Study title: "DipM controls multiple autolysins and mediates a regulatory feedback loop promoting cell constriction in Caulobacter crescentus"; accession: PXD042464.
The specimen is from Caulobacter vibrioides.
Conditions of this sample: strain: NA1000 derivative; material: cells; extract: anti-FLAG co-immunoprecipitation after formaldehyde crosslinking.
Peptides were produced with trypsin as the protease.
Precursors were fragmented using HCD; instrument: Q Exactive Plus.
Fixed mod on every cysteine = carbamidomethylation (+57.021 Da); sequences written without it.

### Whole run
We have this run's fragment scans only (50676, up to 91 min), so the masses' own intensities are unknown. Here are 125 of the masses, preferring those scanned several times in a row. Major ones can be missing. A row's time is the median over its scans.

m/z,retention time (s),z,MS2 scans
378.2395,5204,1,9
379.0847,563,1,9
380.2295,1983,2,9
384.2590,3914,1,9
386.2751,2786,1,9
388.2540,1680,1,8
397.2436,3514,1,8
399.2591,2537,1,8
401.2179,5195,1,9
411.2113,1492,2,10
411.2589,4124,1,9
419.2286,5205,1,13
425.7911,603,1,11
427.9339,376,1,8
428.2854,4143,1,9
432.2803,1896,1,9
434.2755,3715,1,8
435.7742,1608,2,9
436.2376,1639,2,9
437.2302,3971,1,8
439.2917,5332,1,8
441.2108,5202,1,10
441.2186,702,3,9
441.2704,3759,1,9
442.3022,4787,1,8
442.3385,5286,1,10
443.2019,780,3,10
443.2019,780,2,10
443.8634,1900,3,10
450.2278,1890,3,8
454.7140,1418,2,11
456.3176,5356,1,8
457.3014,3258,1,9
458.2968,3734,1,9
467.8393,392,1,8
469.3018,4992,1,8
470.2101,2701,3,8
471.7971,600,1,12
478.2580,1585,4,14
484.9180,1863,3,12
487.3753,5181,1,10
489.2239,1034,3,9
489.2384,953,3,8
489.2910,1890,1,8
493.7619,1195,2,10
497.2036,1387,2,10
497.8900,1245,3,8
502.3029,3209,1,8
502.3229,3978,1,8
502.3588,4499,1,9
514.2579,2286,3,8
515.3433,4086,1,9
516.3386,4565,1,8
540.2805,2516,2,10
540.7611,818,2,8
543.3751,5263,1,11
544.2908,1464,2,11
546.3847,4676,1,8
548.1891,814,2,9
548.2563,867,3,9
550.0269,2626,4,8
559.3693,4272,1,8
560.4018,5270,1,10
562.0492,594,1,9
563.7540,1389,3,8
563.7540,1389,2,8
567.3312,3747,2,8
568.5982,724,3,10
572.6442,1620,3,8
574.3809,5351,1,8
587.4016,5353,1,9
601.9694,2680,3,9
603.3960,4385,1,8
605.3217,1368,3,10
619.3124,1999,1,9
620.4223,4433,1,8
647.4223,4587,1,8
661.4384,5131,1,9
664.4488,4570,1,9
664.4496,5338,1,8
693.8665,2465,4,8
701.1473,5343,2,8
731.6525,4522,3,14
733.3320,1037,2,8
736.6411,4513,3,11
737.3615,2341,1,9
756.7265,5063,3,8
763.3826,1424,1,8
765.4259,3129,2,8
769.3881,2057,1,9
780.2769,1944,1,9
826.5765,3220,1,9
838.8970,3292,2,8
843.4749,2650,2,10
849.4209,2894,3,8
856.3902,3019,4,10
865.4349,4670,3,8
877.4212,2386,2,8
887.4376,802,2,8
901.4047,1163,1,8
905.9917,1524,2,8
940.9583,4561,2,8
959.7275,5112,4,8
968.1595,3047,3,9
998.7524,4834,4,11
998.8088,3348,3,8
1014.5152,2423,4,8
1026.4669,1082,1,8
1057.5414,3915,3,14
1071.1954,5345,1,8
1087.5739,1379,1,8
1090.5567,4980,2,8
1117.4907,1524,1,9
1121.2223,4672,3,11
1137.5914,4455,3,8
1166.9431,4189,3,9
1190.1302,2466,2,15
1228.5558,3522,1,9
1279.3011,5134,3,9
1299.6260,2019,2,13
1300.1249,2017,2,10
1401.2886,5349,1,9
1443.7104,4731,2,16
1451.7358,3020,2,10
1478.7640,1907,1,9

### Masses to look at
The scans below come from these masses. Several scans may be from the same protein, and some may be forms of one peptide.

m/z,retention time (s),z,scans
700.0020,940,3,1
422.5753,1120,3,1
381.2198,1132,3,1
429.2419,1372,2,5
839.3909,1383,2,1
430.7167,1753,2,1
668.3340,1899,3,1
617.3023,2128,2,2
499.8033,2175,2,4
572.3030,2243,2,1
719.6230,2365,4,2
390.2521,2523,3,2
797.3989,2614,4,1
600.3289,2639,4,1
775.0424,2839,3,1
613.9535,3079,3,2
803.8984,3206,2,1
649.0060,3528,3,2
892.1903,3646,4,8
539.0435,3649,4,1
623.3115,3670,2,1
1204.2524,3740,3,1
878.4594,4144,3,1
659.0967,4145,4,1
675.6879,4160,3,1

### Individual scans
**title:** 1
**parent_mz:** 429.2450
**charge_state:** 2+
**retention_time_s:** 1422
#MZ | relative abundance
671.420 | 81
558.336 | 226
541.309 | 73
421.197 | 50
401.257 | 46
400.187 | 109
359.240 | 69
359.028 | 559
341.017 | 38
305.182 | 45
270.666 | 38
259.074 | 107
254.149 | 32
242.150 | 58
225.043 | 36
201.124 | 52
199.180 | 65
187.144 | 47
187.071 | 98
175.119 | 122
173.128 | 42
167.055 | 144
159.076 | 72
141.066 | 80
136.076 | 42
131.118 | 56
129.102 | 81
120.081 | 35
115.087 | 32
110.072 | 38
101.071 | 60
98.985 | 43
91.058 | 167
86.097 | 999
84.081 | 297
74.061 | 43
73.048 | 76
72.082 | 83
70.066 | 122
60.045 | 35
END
Shortlist:
1. ADLQAALR | 0.95
Explained peaks: 175.12 = y1, 359.24 = y3, 558.34 = y5, 671.42 = y6, 187.07 = b2, 541.31 = y5-17, 159.08 = a2, 86.10 = immonium L/I, 101.07 = immonium Q

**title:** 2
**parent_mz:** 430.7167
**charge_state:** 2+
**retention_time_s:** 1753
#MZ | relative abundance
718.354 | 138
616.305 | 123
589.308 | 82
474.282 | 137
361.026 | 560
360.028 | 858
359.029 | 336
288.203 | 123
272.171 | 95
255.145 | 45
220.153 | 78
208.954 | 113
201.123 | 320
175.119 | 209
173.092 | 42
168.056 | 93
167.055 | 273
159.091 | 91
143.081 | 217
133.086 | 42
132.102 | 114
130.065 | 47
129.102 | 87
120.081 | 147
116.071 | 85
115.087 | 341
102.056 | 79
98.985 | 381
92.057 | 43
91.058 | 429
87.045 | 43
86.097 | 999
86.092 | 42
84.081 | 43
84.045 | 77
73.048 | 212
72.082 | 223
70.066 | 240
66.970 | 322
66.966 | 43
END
Shortlist:
1. AAEDWLR | 0.99
Explained peaks: 175.12 = y1, 288.20 = y2, 474.28 = y3, 589.31 = y4, 718.35 = y5, 143.08 = b2, 115.09 = a2, 84.05 = immonium E-18, 86.10 = immonium L/I, 102.06 = immonium E, 159.09 = immonium W

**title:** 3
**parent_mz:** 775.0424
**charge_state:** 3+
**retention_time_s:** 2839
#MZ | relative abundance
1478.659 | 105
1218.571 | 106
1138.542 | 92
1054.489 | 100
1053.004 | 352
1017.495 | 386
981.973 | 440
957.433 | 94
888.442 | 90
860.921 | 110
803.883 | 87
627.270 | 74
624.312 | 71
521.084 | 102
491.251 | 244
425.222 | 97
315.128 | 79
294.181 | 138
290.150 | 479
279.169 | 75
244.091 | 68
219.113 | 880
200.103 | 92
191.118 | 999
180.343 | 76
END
Shortlist:
1. AFAAGADIKEMSDKTYAQMFK | 0.99
Explained peaks: 294.18 = y2, 425.22 = y3, 624.31 = y5, 888.44 = y7, 1218.57 = y10, 1478.66 = y12, 803.88 = y13^2, 981.97 = y17^2, 1017.50 = y18^2, 1053.00 = y19^2, 219.11 = b2, 290.15 = b3, 191.12 = a2, 200.10 = internal AQ, 244.09 = internal GAD, 315.13 = internal AGAD

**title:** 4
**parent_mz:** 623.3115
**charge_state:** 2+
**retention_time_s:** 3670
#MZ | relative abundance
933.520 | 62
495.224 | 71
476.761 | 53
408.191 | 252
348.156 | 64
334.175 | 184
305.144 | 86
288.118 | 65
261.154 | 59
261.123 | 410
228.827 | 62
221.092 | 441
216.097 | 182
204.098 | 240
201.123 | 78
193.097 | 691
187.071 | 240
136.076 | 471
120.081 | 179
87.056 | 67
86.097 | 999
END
Shortlist:
1. GYLSPYFITNA | 0.75
Explained peaks: 204.10 = y2, 305.14 = y3, 221.09 = b2, 334.18 = b3, 187.07 = y2-17, 288.12 = y3-17, 193.10 = a2, 201.12 = internal LS, 216.10 = internal TN, 261.12 = internal PY, 348.16 = internal SPY, 408.19 = internal PYF, 495.22 = internal SPYF, 86.10 = immonium L/I, 87.06 = immonium N, 120.08 = immonium F, 136.08 = immonium Y

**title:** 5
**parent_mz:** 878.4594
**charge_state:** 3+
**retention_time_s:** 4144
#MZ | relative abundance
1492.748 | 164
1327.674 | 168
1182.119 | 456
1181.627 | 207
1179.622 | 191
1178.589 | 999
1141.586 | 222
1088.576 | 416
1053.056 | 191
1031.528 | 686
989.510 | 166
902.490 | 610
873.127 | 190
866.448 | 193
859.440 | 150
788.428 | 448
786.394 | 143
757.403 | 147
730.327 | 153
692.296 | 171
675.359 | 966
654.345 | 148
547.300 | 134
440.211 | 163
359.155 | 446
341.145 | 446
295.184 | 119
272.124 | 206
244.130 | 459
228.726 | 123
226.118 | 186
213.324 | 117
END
Shortlist:
1. DGVSVAKEIELADKFENLGAQMIR | 0.99
Explained peaks: 547.30 = y4, 675.36 = y6, 902.49 = y8, 1031.53 = y9, 1178.59 = y10, 1492.75 = y13, 1053.06 = y18^2, 1088.58 = y19^2, 1181.63 = y21^2, 272.12 = b3, 359.16 = b4, 786.39 = b8, 1327.67 = b13, 866.45 = b16^2, 859.44 = y15-17^2, 341.15 = b4-18, 440.21 = b5-18, 244.13 = a3, 1182.12 = y21^2 iso1

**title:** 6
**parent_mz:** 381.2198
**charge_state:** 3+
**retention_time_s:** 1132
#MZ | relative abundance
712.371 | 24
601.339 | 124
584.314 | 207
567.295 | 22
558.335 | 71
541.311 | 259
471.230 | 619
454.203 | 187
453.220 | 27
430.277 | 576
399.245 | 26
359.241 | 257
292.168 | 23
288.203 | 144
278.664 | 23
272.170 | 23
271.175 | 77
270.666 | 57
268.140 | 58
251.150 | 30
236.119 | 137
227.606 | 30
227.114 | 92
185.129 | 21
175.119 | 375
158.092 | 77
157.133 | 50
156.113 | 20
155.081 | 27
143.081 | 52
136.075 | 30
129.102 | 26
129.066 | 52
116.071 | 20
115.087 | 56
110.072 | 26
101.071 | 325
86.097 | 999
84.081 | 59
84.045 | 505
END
Against scan 1, this peptide measures about 284.16 Da heavier. Shared peaks include scan 1's y1, y3 and y5. Moved by the same mass: that scan's b2 to 471.23 (b4 here).
Shortlist:
1. QRADLQAALR | 0.99
Explained peaks: 175.12 = y1, 288.20 = y2, 359.24 = y3, 430.28 = y4, 558.34 = y5, 471.23 = b4, 236.12 = b4^2, 584.31 = b5, 712.37 = b6, 158.09 = y1-17, 271.18 = y2-17, 541.31 = y5-17, 268.14 = b2-17, 453.22 = b4-18, 454.20 = b4-17, 227.11 = b4-18^2, 227.61 = b4-17^2, 101.07 = a1, 115.09 = internal AA-28, 143.08 = internal AA, 157.13 = internal AL-28, 185.13 = internal AL, 84.05 = immonium Q-17, 86.10 = immonium L/I

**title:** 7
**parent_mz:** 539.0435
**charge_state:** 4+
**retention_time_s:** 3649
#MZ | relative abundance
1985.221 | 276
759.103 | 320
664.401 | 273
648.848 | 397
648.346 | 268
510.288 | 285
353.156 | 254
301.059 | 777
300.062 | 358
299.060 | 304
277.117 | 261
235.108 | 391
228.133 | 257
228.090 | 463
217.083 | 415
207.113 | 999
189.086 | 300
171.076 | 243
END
Shortlist:
1. TDSFVQILKDNDLFELKK | 0.60
Explained peaks: 664.40 = y5, 217.08 = b2, 189.09 = a2

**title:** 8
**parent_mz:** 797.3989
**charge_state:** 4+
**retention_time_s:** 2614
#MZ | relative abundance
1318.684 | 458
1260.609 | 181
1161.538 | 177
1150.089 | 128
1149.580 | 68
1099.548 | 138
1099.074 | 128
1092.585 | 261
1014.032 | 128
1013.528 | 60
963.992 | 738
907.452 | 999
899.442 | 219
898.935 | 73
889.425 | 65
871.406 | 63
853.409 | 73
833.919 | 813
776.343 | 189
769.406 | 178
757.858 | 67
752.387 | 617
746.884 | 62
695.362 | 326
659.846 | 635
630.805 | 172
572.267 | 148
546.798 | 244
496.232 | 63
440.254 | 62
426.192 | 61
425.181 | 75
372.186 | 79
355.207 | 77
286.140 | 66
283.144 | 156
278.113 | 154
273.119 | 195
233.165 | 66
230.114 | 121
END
Shortlist:
1. TTTQSAGEITGNVLFYNAPEPLNREQHAK | 0.90
Explained peaks: 355.21 = y3, 1092.59 = y9, 546.80 = y9^2, 1318.68 = y11, 659.85 = y11^2, 695.36 = y12^2, 752.39 = y13^2, 833.92 = y14^2, 907.45 = y15^2, 963.99 = y16^2, 1013.53 = y17^2, 1149.58 = y20^2, 776.34 = b8, 889.43 = b9, 1161.54 = b12, 1260.61 = b13, 898.94 = y15-17^2, 286.14 = b3-18, 572.27 = b6-18, 871.41 = b9-18, 230.11 = internal TQ, 273.12 = internal TGN, 278.11 = internal YN, 372.19 = internal TGNV, 425.18 = internal FYN, 1014.03 = y17^2 iso1, 1150.09 = y20^2 iso1

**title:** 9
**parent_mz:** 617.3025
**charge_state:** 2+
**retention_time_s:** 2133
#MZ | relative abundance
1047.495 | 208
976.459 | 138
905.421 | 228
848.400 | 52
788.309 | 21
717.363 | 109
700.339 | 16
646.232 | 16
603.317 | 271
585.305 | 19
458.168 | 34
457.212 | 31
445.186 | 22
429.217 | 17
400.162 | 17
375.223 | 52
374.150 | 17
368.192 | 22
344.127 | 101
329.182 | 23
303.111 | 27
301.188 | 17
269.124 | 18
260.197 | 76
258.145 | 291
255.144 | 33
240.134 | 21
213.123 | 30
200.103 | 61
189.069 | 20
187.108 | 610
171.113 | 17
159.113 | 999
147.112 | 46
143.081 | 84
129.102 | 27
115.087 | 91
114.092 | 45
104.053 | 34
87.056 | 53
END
Shortlist:
1. SVAAGMNPMDLK | 0.99
Explained peaks: 147.11 = y1, 260.20 = y2, 375.22 = y3, 603.32 = y5, 717.36 = y6, 848.40 = y7, 905.42 = y8, 976.46 = y9, 1047.50 = y10, 187.11 = b2, 258.15 = b3, 329.18 = b4, 129.10 = y1-18, 585.31 = y5-18, 700.34 = y6-17, 240.13 = b3-18, 368.19 = b5-18, 159.11 = a2, 301.19 = a4, 115.09 = internal AA-28, 143.08 = internal AA, 171.11 = internal VA, 189.07 = internal GM, 200.10 = internal AAG, 303.11 = internal GMN, 344.13 = internal PMD, 374.15 = internal AGMN, 400.16 = internal GMNP, 457.21 = internal PMDL, 458.17 = internal NPMD, 87.06 = immonium N, 104.05 = immonium M

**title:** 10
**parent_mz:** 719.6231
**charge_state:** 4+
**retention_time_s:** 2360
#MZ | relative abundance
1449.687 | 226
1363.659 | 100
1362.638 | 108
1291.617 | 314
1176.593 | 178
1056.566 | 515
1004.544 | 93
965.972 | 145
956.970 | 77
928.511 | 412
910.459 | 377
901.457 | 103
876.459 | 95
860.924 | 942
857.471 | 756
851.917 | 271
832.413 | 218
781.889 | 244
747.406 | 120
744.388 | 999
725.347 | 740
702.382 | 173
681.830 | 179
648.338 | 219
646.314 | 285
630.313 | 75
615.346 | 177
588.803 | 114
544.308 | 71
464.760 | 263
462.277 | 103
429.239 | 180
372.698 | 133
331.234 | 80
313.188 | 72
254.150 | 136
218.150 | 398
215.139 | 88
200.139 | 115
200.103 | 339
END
Shortlist:
1. KVTTNAEIAQVGTISAN(+0.98)GDKEVGEMIAK | 0.99
Explained peaks: 218.15 = y2, 331.23 = y3, 462.28 = y4, 648.34 = y6, 747.41 = y7, 1004.54 = y9, 1176.59 = y11, 588.80 = y11^2, 1291.62 = y12, 646.31 = y12^2, 681.83 = y13^2, 1449.69 = y14, 725.35 = y14^2, 781.89 = y15^2, 832.41 = y16^2, 860.92 = y17^2, 910.46 = y18^2, 544.31 = b5, 615.35 = b6, 744.39 = b7, 372.70 = b7^2, 857.47 = b8, 429.24 = b8^2, 928.51 = b9, 464.76 = b9^2, 1056.57 = b10, 200.14 = y2-18, 851.92 = y17-18^2, 901.46 = y18-18^2, 965.97 = y19-17^2, 200.10 = internal AQ, 215.14 = internal TI, 313.19 = internal IAQ

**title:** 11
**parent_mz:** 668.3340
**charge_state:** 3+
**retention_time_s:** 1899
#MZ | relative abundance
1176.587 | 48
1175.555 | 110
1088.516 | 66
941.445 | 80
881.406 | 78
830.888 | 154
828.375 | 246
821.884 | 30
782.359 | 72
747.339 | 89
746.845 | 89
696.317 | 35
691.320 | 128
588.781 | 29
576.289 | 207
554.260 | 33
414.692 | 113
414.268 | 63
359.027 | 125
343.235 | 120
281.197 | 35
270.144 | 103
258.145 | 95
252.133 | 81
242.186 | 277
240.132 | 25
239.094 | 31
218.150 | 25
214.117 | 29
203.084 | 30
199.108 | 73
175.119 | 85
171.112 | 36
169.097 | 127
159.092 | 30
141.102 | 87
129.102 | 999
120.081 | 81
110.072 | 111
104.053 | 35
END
Shortlist:
1. LKTPATSESFIHDGSAWR | 0.90
Explained peaks: 175.12 = y1, 576.29 = y5, 691.32 = y6, 828.38 = y7, 414.69 = y7^2, 941.45 = y8, 1088.52 = y9, 1175.56 = y10, 696.32 = y12^2, 746.85 = y13^2, 782.36 = y14^2, 830.89 = y15^2, 554.26 = y15^3, 881.41 = y16^2, 242.19 = b2, 343.24 = b3, 821.88 = y15-18^2, 141.10 = internal PA-28, 169.10 = internal PA, 171.11 = internal TP-28, 199.11 = internal TP, 252.13 = internal TPA-18, 270.14 = internal TPA, 110.07 = immonium H, 120.08 = immonium F, 159.09 = immonium W

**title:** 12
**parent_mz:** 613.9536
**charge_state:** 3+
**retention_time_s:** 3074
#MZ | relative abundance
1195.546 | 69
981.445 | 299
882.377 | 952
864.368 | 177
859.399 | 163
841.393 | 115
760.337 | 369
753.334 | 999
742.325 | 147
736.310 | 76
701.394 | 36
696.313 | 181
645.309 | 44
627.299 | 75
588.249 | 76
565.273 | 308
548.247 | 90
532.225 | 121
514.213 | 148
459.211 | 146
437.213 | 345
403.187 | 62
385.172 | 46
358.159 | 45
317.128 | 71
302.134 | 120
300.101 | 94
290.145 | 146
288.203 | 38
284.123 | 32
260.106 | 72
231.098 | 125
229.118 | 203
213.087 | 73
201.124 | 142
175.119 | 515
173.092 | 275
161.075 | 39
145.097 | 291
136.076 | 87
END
Shortlist:
1. TAETELDVVEGMQFDR | 0.99
Explained peaks: 175.12 = y1, 290.15 = y2, 437.21 = y3, 565.27 = y4, 696.31 = y5, 753.33 = y6, 882.38 = y7, 981.45 = y8, 1195.55 = y10, 173.09 = b2, 302.13 = b3, 532.23 = b5, 645.31 = b6, 760.34 = b7, 859.40 = b8, 548.25 = y4-17, 736.31 = y6-17, 864.37 = y7-18, 284.12 = b3-18, 385.17 = b4-18, 514.21 = b5-18, 627.30 = b6-18, 742.33 = b7-18, 841.39 = b8-18, 145.10 = a2, 201.12 = internal LD-28, 213.09 = internal ET-18, 229.12 = internal LD, 231.10 = internal ET, 260.11 = internal MQ, 317.13 = internal GMQ, 358.16 = internal ELD, 459.21 = internal TELD

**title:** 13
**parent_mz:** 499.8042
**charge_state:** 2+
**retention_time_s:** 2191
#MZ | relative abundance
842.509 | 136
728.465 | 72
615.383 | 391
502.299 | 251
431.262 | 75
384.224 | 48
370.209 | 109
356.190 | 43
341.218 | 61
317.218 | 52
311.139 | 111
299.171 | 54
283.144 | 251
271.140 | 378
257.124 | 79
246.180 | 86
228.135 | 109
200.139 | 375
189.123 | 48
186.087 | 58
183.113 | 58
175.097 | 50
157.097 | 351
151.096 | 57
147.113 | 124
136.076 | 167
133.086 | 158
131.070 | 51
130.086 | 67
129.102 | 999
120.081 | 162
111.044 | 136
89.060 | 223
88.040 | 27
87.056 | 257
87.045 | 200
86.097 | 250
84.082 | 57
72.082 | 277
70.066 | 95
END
Shortlist:
1. GVNILANAVK | 0.99
Explained peaks: 147.11 = y1, 246.18 = y2, 317.22 = y3, 431.26 = y4, 502.30 = y5, 615.38 = y6, 728.47 = y7, 842.51 = y8, 157.10 = b2, 271.14 = b3, 384.22 = b4, 130.09 = y1-17, 129.10 = a2, 186.09 = internal AN, 200.14 = internal NI-28, 228.14 = internal NI, 257.12 = internal ANA, 299.17 = internal LAN, 341.22 = internal NIL, 356.19 = internal ANAV, 370.21 = internal LANA, 72.08 = immonium V, 84.08 = immonium K-17, 86.10 = immonium L/I, 87.06 = immonium N

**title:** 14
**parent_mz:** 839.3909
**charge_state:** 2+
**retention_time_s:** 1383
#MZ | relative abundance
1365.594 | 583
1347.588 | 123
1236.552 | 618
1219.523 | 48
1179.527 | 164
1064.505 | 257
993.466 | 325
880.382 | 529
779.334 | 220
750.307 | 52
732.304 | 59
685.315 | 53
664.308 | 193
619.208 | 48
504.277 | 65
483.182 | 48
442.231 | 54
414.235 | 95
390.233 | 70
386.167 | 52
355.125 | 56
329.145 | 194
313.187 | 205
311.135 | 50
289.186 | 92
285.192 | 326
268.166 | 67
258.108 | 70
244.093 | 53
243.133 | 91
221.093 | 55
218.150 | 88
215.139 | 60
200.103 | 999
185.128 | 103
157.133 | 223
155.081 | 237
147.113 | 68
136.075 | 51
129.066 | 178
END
Shortlist:
1. GAAIEGDALTDCNTAAK | 0.99
Explained peaks: 147.11 = y1, 218.15 = y2, 289.19 = y3, 390.23 = y4, 504.28 = y5, 664.31 = y6, 779.33 = y7, 880.38 = y8, 993.47 = y9, 1064.51 = y10, 1179.53 = y11, 1236.55 = y12, 1365.59 = y13, 129.07 = b2, 200.10 = b3, 313.19 = b4, 442.23 = b5, 685.32 = b8, 1219.52 = y12-17, 1347.59 = y13-18, 285.19 = a4, 414.24 = a5, 157.13 = internal AI-28, 185.13 = internal AI, 215.14 = internal LT, 243.13 = internal IE, 244.09 = internal GDA

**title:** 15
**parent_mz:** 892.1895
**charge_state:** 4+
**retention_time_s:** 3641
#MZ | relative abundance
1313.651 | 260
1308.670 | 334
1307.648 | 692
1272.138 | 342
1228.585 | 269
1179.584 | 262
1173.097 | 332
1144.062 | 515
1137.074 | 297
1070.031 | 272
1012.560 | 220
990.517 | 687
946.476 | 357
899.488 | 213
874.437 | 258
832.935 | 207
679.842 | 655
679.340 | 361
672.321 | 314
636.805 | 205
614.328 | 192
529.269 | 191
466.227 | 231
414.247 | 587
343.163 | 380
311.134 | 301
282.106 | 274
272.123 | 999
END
Shortlist: unidentified

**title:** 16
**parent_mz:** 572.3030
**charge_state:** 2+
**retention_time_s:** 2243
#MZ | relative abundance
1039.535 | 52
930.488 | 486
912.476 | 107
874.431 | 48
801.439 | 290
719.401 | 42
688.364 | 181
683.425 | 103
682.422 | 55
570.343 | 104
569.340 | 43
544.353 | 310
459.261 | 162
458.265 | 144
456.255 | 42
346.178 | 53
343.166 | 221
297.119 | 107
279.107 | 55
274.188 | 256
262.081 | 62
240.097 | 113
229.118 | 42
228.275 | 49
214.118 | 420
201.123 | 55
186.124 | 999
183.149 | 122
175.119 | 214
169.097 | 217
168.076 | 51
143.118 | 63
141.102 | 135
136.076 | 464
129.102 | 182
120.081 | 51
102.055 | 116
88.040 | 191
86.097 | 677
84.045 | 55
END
Shortlist:
1. NVELDGIEVR | 0.99
Explained peaks: 175.12 = y1, 274.19 = y2, 688.36 = y6, 801.44 = y7, 930.49 = y8, 214.12 = b2, 912.48 = y8-18, 186.12 = a2, 201.12 = internal VE-28, 229.12 = internal VE, 84.05 = immonium E-18, 86.10 = immonium L/I, 88.04 = immonium D, 102.06 = immonium E

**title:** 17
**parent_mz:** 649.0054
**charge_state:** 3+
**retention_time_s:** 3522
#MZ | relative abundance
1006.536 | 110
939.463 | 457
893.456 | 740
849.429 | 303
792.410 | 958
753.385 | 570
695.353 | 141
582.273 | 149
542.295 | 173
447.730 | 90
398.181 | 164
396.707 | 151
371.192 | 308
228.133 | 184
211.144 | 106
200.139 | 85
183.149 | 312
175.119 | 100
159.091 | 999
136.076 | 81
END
Shortlist:
1. LNAKDPNWITPLFMER | 0.99
Explained peaks: 175.12 = y1, 582.27 = y4, 695.35 = y5, 792.41 = y6, 396.71 = y6^2, 893.46 = y7, 1006.54 = y8, 228.13 = b2, 542.30 = b5, 753.39 = b7, 939.46 = b8, 200.14 = a2, 183.15 = internal PL-28, 211.14 = internal PL, 398.18 = internal PNW, 159.09 = immonium W

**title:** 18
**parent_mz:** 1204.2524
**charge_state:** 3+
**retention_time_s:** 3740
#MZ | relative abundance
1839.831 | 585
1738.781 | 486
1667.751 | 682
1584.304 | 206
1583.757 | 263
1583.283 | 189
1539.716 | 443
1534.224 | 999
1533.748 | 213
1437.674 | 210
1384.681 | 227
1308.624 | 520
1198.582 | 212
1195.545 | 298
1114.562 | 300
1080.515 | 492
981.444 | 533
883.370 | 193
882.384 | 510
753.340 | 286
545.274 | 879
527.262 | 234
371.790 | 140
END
Compared with scan 12, the neutral mass is about 1770.90 Da heavier. Recurring here: scan 12's y6, y7, y8 and y10.
Shortlist:
1. AMDKVGNEGVITVEEAKTAETELDVVEGMQFDR | 0.90
Explained peaks: 753.34 = y6, 882.38 = y7, 981.44 = y8, 1080.52 = y9, 1195.55 = y10, 1308.62 = y11, 1437.67 = y12, 1667.75 = y14, 1738.78 = y15, 1839.83 = y16, 1198.58 = y21^2, 1533.75 = y28^2, 1583.28 = y29^2, 545.27 = b5, 1114.56 = b11, 527.26 = b5-18

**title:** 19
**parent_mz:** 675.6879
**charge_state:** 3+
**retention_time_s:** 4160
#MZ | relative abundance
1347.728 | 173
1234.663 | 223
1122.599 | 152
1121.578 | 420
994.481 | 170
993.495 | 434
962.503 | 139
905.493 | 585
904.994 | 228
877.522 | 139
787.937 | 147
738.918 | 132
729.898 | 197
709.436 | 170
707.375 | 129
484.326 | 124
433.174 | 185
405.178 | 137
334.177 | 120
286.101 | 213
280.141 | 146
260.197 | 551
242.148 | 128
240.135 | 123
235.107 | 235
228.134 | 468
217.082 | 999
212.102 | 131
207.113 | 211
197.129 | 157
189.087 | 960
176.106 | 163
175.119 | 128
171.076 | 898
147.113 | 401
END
Shortlist:
1. TDSFVQILKDNDLFELK | 0.99
Explained peaks: 147.11 = y1, 260.20 = y2, 993.50 = y8, 1121.58 = y9, 1234.66 = y10, 1347.73 = y11, 787.94 = y13^2, 904.99 = y15^2, 962.50 = y16^2, 217.08 = b2, 729.90 = y12-17^2, 286.10 = b3-18, 433.17 = b4-18, 189.09 = a2, 207.11 = internal SF-28, 228.13 = internal VQ, 235.11 = internal SF, 242.15 = internal QI, 334.18 = internal SFV

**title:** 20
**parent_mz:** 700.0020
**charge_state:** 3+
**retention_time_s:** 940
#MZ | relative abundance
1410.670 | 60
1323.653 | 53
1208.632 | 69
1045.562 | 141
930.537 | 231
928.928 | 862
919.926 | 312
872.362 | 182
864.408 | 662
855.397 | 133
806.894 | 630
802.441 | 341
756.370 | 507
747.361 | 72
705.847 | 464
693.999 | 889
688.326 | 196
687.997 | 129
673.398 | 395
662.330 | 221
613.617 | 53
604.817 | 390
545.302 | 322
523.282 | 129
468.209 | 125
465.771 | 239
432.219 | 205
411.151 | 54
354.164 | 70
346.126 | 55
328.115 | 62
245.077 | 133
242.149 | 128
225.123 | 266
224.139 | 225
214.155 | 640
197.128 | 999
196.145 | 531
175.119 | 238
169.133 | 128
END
Shortlist:
1. QIEDTTSDYDKEKLQER | 0.99
Explained peaks: 175.12 = y1, 432.22 = y3, 545.30 = y4, 673.40 = y5, 802.44 = y6, 930.54 = y7, 465.77 = y7^2, 1045.56 = y8, 523.28 = y8^2, 1208.63 = y9, 604.82 = y9^2, 1323.65 = y10, 662.33 = y10^2, 705.85 = y11^2, 756.37 = y12^2, 806.89 = y13^2, 864.41 = y14^2, 928.93 = y15^2, 242.15 = b2, 747.36 = y12-18^2, 855.40 = y14-18^2, 919.93 = y15-18^2, 224.14 = b2-18, 225.12 = b2-17, 354.16 = b3-17, 468.21 = b4-18, 872.36 = b8-18, 214.16 = a2, 694.00 = precursor-18^3, 245.08 = internal ED, 328.12 = internal EDT-18, 346.13 = internal EDT

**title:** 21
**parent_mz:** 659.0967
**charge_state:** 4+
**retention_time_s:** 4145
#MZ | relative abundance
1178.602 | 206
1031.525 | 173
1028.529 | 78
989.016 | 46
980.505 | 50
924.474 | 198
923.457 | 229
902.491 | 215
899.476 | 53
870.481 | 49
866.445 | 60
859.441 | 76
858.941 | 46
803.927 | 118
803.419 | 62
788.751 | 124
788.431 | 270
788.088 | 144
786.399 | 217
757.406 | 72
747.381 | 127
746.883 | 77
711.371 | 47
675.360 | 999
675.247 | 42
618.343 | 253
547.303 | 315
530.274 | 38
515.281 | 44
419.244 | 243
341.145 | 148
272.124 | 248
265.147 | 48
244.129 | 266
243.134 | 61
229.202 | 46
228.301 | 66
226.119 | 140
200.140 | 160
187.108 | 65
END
Same neutral mass as scan 5, in a different charge state and at about the same time. Shared peaks include that scan's b3, b8, b16^2, y4, y6, y8, y9 and y10.
Shortlist:
1. DGVSVAKEIELADKFENLGAQMIR | 0.99
Explained peaks: 419.24 = y3, 547.30 = y4, 618.34 = y5, 675.36 = y6, 902.49 = y8, 1031.53 = y9, 1178.60 = y10, 711.37 = y12^2, 746.88 = y13^2, 803.42 = y14^2, 989.02 = y17^2, 788.09 = y21^3, 272.12 = b3, 786.40 = b8, 899.48 = b9, 1028.53 = b10, 866.45 = b16^2, 923.46 = b17^2, 530.27 = y4-17, 858.94 = y15-18^2, 859.44 = y15-17^2, 980.51 = y17-17^2, 341.15 = b4-18, 244.13 = a3, 187.11 = internal VS, 200.14 = internal AK, 243.13 = internal EI, 747.38 = y13^2 iso1, 803.93 = y14^2 iso1

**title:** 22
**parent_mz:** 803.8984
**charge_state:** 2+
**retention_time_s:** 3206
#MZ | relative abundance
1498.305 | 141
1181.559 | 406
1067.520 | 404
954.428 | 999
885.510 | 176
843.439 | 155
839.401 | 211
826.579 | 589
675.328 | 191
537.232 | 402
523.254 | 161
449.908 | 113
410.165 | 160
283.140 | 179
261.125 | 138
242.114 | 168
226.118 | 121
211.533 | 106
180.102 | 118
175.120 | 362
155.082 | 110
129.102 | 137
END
Shortlist:
1. ISGPANLDEFTTWR | 0.90
Explained peaks: 175.12 = y1, 839.40 = y6, 954.43 = y7, 1067.52 = y8, 1181.56 = y9, 675.33 = y11^2, 523.25 = b6-17, 155.08 = internal GP, 226.12 = internal GPA, 242.11 = internal SGP, 283.14 = internal PAN

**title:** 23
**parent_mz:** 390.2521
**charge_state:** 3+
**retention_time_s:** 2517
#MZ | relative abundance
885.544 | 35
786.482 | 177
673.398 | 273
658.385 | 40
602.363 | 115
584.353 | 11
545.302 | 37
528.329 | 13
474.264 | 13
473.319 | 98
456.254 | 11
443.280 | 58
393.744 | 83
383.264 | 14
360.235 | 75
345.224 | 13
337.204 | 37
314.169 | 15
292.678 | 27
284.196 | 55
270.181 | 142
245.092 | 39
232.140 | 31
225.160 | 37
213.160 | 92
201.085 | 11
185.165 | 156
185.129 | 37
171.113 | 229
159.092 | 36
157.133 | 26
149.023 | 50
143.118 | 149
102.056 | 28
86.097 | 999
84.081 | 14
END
Shortlist:
1. LGLVLAEIGRK | 0.99
Explained peaks: 360.24 = y3, 473.32 = y4, 602.36 = y5, 673.40 = y6, 337.20 = y6^2, 786.48 = y7, 393.74 = y7^2, 885.54 = y8, 443.28 = y8^2, 528.33 = y10^2, 171.11 = b2, 284.20 = b3, 383.26 = b4, 584.35 = y5-18, 292.68 = y5-18^2, 143.12 = a2, 157.13 = internal LA-28, 185.13 = internal LA, 185.17 = internal LV-28, 201.09 = internal AE, 213.16 = internal LV, 270.18 = internal GLV, 314.17 = internal LAE, 456.25 = internal EIGR, 84.08 = immonium K-17, 86.10 = immonium L/I, 102.06 = immonium E

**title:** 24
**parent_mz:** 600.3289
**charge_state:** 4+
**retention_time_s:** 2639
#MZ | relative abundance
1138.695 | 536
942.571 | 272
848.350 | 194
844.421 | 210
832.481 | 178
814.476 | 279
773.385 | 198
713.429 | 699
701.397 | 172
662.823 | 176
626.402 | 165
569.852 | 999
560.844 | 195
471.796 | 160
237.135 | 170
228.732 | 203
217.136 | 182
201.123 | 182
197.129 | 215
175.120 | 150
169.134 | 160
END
Shortlist:
1. PFDSTNADLSVIPVKTPAELKR | 0.90
Explained peaks: 175.12 = y1, 713.43 = y6, 814.48 = y7, 942.57 = y8, 471.80 = y8^2, 1138.70 = y10, 569.85 = y10^2, 626.40 = y11^2, 848.35 = b8, 560.84 = y10-18^2, 217.14 = a2, 169.13 = internal PV-28, 197.13 = internal PV, 201.12 = internal LS

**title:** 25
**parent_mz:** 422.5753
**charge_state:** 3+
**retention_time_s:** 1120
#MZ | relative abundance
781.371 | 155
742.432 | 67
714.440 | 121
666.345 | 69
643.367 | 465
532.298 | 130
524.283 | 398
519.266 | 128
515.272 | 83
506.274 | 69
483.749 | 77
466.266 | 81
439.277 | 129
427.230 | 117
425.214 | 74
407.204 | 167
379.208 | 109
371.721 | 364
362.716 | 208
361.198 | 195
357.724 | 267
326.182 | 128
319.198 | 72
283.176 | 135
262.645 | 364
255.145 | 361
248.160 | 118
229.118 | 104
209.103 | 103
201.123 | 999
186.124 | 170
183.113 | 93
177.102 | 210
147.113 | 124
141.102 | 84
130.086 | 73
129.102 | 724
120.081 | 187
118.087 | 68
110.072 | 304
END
Shortlist:
1. GFRPGKVPTAHV | 0.99
Explained peaks: 118.09 = y1, 255.15 = y2, 326.18 = y3, 427.23 = y4, 524.28 = y5, 262.65 = y5^2, 361.20 = b3, 515.27 = b5, 643.37 = b6, 742.43 = b7, 371.72 = b7^2, 506.27 = y5-18, 362.72 = b7-18^2, 177.10 = a2, 714.44 = a7, 186.12 = internal GK, 209.10 = internal AH, 283.18 = internal PGK, 407.20 = internal PTAH, 439.28 = internal RPGK, 110.07 = immonium H, 120.08 = immonium F

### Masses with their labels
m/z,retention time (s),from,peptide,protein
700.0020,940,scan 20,QIEDTTSDYDKEKLQER,groEL
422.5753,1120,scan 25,GFRPGKVPTAHV,tig
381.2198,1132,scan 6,QRADLQAALR,tig
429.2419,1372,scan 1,ADLQAALR,tig
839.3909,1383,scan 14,GAAIEGDALTDCNTAAK,Uncharacterized protein (A0A0H3C971)
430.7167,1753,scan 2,AAEDWLR,bcerS
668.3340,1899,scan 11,LKTPATSESFIHDGSAWR,Uncharacterized protein (A0A0H3C971)
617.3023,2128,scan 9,SVAAGMNPMDLK,groEL
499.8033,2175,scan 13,GVNILANAVK,groEL
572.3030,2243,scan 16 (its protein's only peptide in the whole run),NVELDGIEVR,Endopygalactorunase (A0A0H3C448) (rests on one peptide)
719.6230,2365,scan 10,KVTTNAEIAQVGTISAN(+0.98)GDKEVGEMIAK,groEL
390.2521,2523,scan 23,LGLVLAEIGRK,tig
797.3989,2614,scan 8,TTTQSAGEITGNVLFYNAPEPLNREQHAK,SapC surface layer protein (A0A0H3C4Q7)
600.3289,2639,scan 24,PFDSTNADLSVIPVKTPAELKR,bcerS
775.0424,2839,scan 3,AFAAGADIKEMSDKTYAQMFK,enoyl-CoA hydratase (A0A0H3C490)
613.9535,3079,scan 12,TAETELDVVEGMQFDR,groEL
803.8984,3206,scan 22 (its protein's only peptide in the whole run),ISGPANLDEFTTWR,NAD-dependent benzaldehyde dehydrogenase II (A0A0H3C9W2) (rests on one peptide)
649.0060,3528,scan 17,LNAKDPNWITPLFMER,bcerS
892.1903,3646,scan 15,unknown,-
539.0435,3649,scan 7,TDSFVQILKDNDLFELKK (uncertain),"SapC surface layer protein (A0A0H3C4Q7), if the peptide is right"
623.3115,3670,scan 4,GYLSPYFITNA (uncertain),"groEL, if the peptide is right"
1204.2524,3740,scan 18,AMDKVGNEGVITVEEAKTAETELDVVEGMQFDR,groEL
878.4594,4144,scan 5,DGVSVAKEIELADKFENLGAQMIR,groEL
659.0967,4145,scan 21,DGVSVAKEIELADKFENLGAQMIR,groEL
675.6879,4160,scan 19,TDSFVQILKDNDLFELK,SapC surface layer protein (A0A0H3C4Q7)

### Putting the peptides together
- Scans 1, 6, 23 and 25: 4 peptides of Trigger factor (tig, B8GX17). These scans cover residues 43-54, 359-369 and 403-412 of its 452 residues.
- Scans 2, 17 and 24: 3 peptides of Bacterial ceramide synthase (bcerS, A0A0H3C8X0). These scans cover residues 2-23, 31-46 and 116-122 of its 384 residues.
- Scans 5, 9, 10, 12, 13, 18, 20 and 21: 7 peptides of Chaperonin GroEL (groEL, B8H163). These scans cover residues 19-28, 52-75, 106-117, 137-197 and 352-368 of its 547 residues. Scan 4 may belong here too.
- Scans 8 and 19: 2 peptides of SapC surface layer protein (CCNA_00215, A0A0H3C4Q7). These scans cover residues 2-30 and 167-183 of its 262 residues. Scan 7 may belong here too.
- Scans 11 and 14: 2 peptides of Uncharacterized protein (CCNA_01371, A0A0H3C971). These scans cover residues 30-47 and 84-100 of its 102 residues.